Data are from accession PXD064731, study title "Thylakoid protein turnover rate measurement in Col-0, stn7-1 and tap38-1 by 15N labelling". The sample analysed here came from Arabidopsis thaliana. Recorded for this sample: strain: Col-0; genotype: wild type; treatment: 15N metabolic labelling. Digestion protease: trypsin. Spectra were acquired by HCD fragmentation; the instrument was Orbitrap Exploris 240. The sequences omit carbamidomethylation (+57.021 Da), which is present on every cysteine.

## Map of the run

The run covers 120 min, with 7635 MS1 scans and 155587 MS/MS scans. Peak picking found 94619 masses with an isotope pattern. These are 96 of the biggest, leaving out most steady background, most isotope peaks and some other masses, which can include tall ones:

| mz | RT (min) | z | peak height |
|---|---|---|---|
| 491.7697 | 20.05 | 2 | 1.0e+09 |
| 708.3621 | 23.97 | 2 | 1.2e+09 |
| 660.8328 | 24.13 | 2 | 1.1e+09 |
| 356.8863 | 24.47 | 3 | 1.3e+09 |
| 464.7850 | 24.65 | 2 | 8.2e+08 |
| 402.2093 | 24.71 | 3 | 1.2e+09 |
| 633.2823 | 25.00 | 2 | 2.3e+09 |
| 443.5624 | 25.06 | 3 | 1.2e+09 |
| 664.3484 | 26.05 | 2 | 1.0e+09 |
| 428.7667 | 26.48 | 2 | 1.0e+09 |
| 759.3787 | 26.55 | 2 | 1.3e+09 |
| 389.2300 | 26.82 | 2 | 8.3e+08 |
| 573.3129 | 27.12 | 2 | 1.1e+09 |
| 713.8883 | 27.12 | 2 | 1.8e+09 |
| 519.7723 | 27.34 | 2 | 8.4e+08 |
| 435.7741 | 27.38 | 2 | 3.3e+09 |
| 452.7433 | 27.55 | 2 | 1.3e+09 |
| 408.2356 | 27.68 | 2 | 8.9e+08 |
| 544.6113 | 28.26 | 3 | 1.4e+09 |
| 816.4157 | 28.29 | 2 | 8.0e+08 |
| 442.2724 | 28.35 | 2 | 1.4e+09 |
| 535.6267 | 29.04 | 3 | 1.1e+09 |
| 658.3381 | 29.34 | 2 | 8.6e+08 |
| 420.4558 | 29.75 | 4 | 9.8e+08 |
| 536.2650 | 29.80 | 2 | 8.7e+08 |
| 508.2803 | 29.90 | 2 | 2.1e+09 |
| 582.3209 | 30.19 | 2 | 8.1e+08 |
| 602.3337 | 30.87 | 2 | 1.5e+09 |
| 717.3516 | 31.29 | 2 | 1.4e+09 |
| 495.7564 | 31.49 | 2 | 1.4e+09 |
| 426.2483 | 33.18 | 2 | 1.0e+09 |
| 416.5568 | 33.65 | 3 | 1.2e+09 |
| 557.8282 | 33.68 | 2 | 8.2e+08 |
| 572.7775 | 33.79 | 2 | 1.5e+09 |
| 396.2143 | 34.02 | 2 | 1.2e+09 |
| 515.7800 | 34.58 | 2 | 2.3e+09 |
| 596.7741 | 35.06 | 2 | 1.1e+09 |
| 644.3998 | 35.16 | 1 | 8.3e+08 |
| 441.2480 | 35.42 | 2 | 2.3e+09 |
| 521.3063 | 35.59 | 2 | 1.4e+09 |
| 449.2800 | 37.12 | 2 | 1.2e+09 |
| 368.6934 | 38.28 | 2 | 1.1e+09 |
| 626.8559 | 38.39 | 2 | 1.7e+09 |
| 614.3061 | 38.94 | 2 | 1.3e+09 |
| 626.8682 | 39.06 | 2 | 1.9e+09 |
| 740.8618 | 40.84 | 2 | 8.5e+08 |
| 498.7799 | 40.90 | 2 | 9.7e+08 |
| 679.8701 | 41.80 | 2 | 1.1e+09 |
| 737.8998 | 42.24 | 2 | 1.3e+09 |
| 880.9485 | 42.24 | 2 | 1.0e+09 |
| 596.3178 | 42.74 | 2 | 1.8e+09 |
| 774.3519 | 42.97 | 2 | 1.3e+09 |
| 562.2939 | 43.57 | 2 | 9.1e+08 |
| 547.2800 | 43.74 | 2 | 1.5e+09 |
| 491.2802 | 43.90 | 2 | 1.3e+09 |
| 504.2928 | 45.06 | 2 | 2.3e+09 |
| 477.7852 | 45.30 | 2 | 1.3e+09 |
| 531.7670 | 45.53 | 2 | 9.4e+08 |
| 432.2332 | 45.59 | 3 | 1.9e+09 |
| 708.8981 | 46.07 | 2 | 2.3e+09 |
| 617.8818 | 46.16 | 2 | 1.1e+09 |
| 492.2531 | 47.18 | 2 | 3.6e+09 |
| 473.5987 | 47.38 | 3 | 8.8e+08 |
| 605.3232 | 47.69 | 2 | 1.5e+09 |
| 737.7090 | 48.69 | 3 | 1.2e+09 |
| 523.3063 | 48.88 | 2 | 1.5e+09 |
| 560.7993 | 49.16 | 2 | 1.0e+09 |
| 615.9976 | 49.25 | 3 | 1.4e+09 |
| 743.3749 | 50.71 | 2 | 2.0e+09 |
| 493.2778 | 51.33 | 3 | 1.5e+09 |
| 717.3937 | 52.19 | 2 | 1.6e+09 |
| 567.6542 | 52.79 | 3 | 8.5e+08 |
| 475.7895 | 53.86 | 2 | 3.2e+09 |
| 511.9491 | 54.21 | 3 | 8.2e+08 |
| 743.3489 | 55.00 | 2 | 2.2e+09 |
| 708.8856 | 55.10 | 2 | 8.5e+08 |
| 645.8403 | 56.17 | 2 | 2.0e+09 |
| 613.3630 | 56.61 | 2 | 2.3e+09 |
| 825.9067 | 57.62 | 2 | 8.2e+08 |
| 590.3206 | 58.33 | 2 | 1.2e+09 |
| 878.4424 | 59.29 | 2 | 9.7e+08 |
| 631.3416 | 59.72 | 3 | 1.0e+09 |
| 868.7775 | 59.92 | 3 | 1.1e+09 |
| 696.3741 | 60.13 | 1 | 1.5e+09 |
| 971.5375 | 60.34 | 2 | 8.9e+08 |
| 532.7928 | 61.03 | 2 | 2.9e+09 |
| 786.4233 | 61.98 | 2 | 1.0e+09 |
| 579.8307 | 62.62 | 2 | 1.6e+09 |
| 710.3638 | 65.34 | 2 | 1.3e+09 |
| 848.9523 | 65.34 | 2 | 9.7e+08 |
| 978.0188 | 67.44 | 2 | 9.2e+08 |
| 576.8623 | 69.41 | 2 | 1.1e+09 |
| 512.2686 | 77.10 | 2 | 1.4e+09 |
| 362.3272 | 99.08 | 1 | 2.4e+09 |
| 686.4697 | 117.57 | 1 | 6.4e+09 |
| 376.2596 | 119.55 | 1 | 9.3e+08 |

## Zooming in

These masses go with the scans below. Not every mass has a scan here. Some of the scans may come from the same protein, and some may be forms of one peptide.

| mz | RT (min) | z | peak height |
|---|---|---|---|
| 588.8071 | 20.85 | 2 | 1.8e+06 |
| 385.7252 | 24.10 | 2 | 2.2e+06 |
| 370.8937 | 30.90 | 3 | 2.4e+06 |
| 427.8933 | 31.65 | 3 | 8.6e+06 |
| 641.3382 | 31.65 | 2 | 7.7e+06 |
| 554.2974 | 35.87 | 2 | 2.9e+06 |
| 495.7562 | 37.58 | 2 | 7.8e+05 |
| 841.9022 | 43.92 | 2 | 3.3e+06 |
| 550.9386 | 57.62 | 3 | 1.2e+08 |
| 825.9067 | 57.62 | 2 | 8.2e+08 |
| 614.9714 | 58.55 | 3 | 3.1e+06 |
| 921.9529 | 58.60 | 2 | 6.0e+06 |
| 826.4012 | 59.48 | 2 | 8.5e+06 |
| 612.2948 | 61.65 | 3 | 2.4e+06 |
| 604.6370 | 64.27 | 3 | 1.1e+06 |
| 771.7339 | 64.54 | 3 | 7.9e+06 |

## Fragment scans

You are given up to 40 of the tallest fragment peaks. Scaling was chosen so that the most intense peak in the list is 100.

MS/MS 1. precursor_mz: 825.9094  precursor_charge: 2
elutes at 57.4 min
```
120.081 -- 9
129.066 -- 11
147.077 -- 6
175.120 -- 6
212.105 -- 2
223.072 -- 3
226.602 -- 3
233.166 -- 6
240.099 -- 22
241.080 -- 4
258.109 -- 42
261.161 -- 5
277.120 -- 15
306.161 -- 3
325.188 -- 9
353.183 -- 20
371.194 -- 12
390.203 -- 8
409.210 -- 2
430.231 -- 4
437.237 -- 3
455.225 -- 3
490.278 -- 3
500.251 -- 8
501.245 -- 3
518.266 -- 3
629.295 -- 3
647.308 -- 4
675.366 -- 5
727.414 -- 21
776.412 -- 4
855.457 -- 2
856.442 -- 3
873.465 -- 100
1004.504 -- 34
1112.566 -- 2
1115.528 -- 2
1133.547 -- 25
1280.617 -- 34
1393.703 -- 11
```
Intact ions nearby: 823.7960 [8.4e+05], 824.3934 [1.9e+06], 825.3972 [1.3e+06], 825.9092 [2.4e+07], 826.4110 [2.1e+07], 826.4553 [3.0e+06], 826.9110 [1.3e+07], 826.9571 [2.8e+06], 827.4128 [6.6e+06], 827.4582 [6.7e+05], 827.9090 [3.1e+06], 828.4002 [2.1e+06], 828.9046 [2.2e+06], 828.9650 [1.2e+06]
Top candidate: EQIFEMPTGGAAIMR (confident)
Marked peaks:
immonium F 120.081
int. GA 129.066
y1 175.120
int. IF-CO 233.166
b2-H2O 240.099
b2-NH3 241.080
b2 258.109
int. IF 261.161
int. FE 277.120
y2 306.161
b3-H2O 353.183
b3 371.194
int. IFE 390.203
y9 2+ 437.237
int. PTGGAA 455.225
y4 490.278
b4-H2O 500.251
b4 518.266
b5-H2O 629.295
b5 647.308
y7 675.366
y8 776.412
y9-H2O 855.457
y9-NH3 856.442
y9 873.465
y10 1004.504
y11-H2O 1115.528
y11 1133.547
y12 1280.617
y13 1393.703

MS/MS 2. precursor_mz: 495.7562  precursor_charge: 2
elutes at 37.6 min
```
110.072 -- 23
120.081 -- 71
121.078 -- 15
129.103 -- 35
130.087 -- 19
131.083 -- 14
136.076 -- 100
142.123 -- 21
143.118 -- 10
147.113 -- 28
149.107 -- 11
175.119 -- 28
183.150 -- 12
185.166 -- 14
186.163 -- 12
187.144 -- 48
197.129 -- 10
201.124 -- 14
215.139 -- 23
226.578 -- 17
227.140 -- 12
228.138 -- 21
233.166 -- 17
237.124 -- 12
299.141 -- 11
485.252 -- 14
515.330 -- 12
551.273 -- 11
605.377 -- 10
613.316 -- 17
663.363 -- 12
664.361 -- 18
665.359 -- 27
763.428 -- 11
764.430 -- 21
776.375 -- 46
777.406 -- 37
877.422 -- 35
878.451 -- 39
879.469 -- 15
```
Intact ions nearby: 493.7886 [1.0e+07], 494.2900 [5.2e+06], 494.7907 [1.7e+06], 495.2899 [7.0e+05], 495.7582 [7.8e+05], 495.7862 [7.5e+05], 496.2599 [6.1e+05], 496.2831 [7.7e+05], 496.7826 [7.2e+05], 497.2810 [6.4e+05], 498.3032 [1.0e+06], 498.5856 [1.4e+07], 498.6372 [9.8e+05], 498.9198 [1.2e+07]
Top candidate: ITYQFYR (confident)
Marked peaks:
immonium F 120.081
immonium Y 136.076
y1 175.119
a2 187.144
b2-H2O 197.129
b2 215.139
y3 485.252
y4 613.316
y5 776.375
y6 877.422

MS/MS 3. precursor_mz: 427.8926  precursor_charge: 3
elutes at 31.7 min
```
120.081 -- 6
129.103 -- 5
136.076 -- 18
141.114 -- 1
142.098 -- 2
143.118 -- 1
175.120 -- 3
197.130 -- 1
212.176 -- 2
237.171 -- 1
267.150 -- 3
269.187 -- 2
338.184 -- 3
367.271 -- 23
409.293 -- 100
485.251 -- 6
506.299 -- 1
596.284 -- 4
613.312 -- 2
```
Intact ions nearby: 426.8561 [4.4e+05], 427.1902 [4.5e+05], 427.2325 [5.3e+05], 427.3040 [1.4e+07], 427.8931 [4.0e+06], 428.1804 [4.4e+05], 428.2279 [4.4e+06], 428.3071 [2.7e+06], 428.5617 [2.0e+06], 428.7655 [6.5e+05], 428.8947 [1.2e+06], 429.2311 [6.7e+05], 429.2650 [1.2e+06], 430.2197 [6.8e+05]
Against scan 2, this peptide measures about 291.16 Da heavier. The peaks in common include scan 2's y1, y3 and y4. Moved by the same mass: that scan's b2 to 506.299 (b4 here).
Top candidate: YKITYQFYR (confident)
Marked peaks:
immonium F 120.081
immonium Y 136.076
y1 175.120
y2 338.184
y3 485.251
b4 506.299
y4-NH3 596.284
y4 613.312

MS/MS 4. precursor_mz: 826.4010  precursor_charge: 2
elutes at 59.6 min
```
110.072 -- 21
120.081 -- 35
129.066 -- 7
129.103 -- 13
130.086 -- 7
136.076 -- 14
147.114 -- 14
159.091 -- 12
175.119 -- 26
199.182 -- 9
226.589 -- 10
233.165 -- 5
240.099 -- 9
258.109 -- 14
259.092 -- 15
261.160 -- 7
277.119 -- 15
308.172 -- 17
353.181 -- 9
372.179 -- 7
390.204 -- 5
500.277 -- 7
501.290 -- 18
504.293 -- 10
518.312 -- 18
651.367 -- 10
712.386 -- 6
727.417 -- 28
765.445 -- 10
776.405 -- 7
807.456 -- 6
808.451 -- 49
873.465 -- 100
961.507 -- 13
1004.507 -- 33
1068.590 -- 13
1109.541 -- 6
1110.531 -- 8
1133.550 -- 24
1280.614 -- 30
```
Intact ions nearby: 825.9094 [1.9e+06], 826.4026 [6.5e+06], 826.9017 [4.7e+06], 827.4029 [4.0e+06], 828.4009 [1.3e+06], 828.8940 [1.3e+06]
Top candidate: EQIFEMPTGGAAIMR at M+1 (fairly confident); alternatively EQ(+0.98)IFEMPTGGAAIMR (doubtful)
Marked peaks, assuming the first:
immonium F 120.081
int. GA 129.066
y1 175.119
int. IF-CO 233.165
b2-H2O 240.099
b2 258.109
int. IF 261.160
int. FE 277.119
b3-H2O 353.181
int. IFE 390.204
y8 776.405
y9 873.465
y10 1004.507
y11 1133.550
y12 1280.614

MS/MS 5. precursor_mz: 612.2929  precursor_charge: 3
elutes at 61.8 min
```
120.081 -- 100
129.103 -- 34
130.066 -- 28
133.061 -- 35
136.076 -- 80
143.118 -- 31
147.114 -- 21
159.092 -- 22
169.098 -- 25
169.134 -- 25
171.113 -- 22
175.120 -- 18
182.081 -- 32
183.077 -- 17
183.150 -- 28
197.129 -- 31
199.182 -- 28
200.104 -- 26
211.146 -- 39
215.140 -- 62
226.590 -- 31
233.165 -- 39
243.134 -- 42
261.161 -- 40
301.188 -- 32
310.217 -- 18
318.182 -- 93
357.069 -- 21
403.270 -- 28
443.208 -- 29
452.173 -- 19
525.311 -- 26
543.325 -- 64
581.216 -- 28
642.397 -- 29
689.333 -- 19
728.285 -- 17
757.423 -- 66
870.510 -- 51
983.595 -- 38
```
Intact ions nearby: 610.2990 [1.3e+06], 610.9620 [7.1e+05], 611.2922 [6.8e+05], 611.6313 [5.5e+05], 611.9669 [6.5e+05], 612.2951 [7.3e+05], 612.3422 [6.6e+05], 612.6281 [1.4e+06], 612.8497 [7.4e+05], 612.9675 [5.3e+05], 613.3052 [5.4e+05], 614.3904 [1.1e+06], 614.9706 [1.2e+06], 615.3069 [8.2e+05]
Top candidate: AQVEEFYVITWNSPK, carrying an aluminium ion in place of three protons (+23.958 Da) at an undetermined site (tentative)
Marked peaks:
immonium F 120.081
y1-H2O 129.103
immonium Y 136.076
y1 147.114
immonium W 159.092
b2-NH3 183.077
b2 200.104
b4 452.173
b5 581.216
b6 728.285

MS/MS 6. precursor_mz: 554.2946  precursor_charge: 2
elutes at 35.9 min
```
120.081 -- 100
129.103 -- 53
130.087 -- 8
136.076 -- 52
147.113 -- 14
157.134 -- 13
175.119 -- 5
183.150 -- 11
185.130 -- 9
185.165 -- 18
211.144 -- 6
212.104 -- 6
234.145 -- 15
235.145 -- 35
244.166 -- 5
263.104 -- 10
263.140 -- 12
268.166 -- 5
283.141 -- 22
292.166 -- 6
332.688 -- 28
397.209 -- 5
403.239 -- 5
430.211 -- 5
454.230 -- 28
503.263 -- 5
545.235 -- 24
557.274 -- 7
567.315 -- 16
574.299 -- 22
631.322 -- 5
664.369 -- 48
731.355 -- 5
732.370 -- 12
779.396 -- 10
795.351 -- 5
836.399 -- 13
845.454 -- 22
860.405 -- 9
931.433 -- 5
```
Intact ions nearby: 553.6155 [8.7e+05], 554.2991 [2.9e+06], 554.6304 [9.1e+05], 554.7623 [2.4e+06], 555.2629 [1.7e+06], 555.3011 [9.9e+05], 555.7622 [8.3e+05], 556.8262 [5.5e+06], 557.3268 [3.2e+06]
Top candidate: YVITWNSPK (fairly confident)
Marked peaks:
y1-H2O 129.103
y1-NH3 130.087
immonium Y 136.076
y1 147.113
a2 235.145
y2 244.166
b2 263.140
y5 631.322
y6 732.370
y7 845.454

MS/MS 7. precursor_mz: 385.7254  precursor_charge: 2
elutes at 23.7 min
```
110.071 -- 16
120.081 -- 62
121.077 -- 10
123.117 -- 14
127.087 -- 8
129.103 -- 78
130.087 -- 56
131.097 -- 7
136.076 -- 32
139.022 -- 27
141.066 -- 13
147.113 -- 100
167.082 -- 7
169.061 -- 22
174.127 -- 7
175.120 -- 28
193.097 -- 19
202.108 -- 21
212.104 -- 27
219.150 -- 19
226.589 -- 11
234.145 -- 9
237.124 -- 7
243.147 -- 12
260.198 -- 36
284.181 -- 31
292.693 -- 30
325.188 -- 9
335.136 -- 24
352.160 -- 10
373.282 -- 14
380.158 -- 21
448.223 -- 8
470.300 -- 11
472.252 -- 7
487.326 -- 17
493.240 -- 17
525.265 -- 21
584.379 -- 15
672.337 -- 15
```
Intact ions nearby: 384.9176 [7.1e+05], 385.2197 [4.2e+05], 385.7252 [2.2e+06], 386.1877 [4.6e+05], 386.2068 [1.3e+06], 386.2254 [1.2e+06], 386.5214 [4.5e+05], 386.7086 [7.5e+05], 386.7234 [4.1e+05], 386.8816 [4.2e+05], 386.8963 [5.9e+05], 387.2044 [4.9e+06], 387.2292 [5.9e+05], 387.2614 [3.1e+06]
Top candidate: EGPNLLK (fairly confident)
Marked peaks:
y1-H2O 129.103
y1-NH3 130.087
y1 147.113
b2-H2O 169.061
int. PN 212.104
y2 260.198
y5-NH3 2+ 284.181
y5 2+ 292.693
int. PNL 325.188
y3 373.282
b4-H2O 380.158
y4-NH3 470.300
y4 487.326
b5-H2O 493.240
y5 584.379

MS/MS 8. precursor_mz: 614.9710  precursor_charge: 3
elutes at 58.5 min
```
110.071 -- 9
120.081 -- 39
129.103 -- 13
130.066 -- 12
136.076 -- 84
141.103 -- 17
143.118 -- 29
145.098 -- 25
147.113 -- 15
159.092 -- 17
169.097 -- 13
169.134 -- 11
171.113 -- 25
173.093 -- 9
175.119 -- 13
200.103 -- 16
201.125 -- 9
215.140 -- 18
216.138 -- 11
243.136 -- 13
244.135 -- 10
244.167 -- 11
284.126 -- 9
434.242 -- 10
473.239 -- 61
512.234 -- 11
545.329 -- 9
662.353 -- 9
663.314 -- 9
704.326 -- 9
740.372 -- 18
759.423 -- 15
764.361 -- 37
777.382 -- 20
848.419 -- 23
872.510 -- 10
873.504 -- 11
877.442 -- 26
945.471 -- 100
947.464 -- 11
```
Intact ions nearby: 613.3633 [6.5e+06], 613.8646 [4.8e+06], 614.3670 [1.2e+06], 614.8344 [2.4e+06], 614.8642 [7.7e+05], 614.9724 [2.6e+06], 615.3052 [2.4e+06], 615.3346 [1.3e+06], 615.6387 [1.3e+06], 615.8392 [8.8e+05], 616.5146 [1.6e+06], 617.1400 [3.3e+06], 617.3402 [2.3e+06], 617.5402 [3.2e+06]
Top candidate: AQVEEFYVITW(+31.99)NSPK (fairly confident)
Marked peaks:
immonium F 120.081
y1-H2O 129.103
immonium Y 136.076
y1 147.113
immonium W 159.092
b2 200.103
y2 244.167
y5 663.314
b6 704.326
y6 764.361
y7 877.442

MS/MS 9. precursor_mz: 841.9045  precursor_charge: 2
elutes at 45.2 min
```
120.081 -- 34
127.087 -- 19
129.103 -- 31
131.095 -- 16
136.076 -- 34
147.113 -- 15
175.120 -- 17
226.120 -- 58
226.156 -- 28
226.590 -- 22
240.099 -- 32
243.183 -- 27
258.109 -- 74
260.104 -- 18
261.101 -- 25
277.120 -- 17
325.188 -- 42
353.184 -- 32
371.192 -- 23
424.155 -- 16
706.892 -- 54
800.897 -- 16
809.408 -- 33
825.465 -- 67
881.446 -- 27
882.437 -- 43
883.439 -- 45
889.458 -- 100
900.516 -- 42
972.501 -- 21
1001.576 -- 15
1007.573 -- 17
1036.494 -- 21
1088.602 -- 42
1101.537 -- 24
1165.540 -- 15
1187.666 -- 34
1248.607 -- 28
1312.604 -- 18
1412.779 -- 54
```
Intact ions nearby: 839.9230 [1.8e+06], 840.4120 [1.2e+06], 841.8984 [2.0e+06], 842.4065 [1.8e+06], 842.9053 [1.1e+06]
Relative to scan 1, the neutral mass is about 31.99 Da heavier. Recurring here: that scan's b2, b3 and y1. Shifted by that mass: scan 1's y10 to 1036.494, y11 to 1165.540, y12 to 1312.604.
Top candidate: EQIFEM(+15.99)PTGGAAIM(+15.99)R (fairly confident)
Marked peaks:
immonium F 120.081
y1 175.120
b2-H2O 240.099
b2 258.109
b3-H2O 353.184
b3 371.192
int. FEM(+15.99) 424.155
y9-CH4SO 825.465
y9 889.458
y10-CH4SO 972.501
y10 1036.494
y11-CH4SO 1101.537
y11 1165.540
y12-CH4SO 1248.607
y12 1312.604

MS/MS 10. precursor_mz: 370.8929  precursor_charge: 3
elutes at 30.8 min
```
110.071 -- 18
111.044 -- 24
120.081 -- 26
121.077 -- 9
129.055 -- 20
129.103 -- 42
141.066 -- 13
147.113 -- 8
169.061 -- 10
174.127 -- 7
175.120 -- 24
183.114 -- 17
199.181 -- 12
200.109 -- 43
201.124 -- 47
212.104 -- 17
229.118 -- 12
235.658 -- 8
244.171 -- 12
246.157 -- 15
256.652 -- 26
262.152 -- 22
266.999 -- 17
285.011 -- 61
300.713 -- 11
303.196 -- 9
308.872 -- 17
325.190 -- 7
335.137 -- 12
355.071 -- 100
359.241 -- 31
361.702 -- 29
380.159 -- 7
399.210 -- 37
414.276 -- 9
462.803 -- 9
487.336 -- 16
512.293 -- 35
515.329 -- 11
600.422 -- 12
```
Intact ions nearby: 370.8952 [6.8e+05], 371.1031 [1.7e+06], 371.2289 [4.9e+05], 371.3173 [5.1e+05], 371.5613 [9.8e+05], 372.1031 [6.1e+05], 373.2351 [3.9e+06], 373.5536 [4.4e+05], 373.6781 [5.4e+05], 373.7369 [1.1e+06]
Against scan 7, this peptide measures about 340.22 Da heavier. Moved by the same mass, divided by the ion's charge: scan 7's y1 to 487.336 (y4 here), y2 to 600.422 (y5 here), y5 2+ to 462.803 (y8 2+ here).
Top candidate: EGPNLLKLAR (confident)
Marked peaks:
b2-H2O 169.061
y1 175.120
y4-NH3 2+ 235.658
y4 2+ 244.171
y2 246.157
y5 2+ 300.713
y8 3+ 308.872
y3 359.241
b4-H2O 380.159
y7 2+ 414.276
y8 2+ 462.803
y4 487.336
y5 600.422

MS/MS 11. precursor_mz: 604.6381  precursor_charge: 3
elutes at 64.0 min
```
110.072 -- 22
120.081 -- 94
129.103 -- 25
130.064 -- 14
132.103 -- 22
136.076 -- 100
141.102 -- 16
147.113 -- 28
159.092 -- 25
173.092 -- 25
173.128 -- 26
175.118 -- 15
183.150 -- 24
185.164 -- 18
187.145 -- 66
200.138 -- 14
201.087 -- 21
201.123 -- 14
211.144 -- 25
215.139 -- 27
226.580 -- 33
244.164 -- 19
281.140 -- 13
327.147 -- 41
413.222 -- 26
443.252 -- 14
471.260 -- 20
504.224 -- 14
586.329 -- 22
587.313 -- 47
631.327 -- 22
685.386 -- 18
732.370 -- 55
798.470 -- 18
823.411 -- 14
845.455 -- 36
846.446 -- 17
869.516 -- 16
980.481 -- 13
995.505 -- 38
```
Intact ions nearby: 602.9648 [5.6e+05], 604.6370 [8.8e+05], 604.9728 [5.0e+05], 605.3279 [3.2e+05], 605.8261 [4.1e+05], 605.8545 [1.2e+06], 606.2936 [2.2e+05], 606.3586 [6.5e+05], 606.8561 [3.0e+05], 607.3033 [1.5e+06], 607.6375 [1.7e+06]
Compared with scan 6, the neutral mass is about 704.32 Da heavier. Shared peaks include that scan's y1, y2, y5, y6 and y7.
Top candidate: AQ(+0.98)VEEFYVITWNSPK (leaning)
Marked peaks:
immonium F 120.081
y1-H2O 129.103
immonium Y 136.076
y1 147.113
immonium W 159.092
a2 173.092
b2 201.087
y2 244.164
y5 631.327
y6 732.370
y7 845.455

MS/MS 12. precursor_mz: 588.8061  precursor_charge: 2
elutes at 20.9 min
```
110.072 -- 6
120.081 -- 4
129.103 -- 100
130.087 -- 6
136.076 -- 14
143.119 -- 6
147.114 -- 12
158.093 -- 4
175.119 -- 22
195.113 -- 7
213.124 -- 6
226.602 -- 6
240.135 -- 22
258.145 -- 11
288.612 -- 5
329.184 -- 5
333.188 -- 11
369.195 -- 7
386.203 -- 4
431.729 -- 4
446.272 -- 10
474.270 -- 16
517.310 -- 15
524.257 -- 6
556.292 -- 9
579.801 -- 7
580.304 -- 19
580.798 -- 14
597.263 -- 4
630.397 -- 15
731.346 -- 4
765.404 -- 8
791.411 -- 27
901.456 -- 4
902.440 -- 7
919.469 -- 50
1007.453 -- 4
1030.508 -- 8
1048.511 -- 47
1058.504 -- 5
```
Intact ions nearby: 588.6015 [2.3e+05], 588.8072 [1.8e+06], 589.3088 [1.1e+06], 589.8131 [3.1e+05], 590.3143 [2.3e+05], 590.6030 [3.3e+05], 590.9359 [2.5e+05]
Top candidate: KEQ(+0.98)CLALGTR (leaning)
Marked peaks:
y1-NH3 158.093
y1 175.119
b2-H2O 240.135
b2 258.145
y3 333.188
y4 446.272
y5 517.310
prec-H2O 2+ 579.801
y6 630.397
b6 731.346
b8 901.456
y8-NH3 902.440
y8 919.469
y9-H2O 1030.508
y9 1048.511

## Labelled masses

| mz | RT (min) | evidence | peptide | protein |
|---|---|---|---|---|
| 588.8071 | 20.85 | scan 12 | KEQ(+0.98)CLALGTR (uncertain) | psaD1 (or a close relative), if the peptide is right |
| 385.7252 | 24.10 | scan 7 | EGPNLLK | psaD1 (or a close relative) |
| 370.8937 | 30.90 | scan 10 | EGPNLLKLAR | psaD1 (or a close relative) |
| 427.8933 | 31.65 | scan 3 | YKITYQFYR | psaD1 (or a close relative) |
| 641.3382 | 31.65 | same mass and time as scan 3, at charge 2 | YKITYQFYR | psaD1 (or a close relative) |
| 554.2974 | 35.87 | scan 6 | YVITWNSPK | psaD1 (or a close relative) |
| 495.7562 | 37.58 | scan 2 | ITYQFYR | psaD1 (or a close relative) |
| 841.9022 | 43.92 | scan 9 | EQIFEM(+15.99)PTGGAAIM(+15.99)R | psaD1 (or a close relative) |
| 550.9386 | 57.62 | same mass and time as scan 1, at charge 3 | EQIFEMPTGGAAIMR | psaD1 (or a close relative) |
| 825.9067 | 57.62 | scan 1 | EQIFEMPTGGAAIMR | psaD1 (or a close relative) |
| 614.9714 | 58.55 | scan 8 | AQVEEFYVITW(+31.99)NSPK | psaD1 (or a close relative) |
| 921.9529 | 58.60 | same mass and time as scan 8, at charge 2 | AQVEEFYVITW(+31.99)NSPK | psaD1 (or a close relative) |
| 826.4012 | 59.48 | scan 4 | EQIFEMPTGGAAIMR at M+1 | psaD1 (or a close relative) |
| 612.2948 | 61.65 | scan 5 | AQVEEFYVITWNSPK with an aluminium ion in place of three protons (+23.958 Da); the site is not settled (only a guess) | psaD1 (or a close relative), if the peptide is right |
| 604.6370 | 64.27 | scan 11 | AQ(+0.98)VEEFYVITWNSPK (uncertain) | psaD1 (or a close relative), if the peptide is right |
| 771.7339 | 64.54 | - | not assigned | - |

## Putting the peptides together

- Scans 1, 2, 3, 4, 6, 7, 8, 9 and 10: 7 peptides of Photosystem I reaction center subunit II-1, chloroplastic (psaD1, Q9S7H1). These scans cover residues 92-131 and 146-154 of its 208 residues. Each could also come from a close relative. Scans 5, 11 and 12 may belong here too.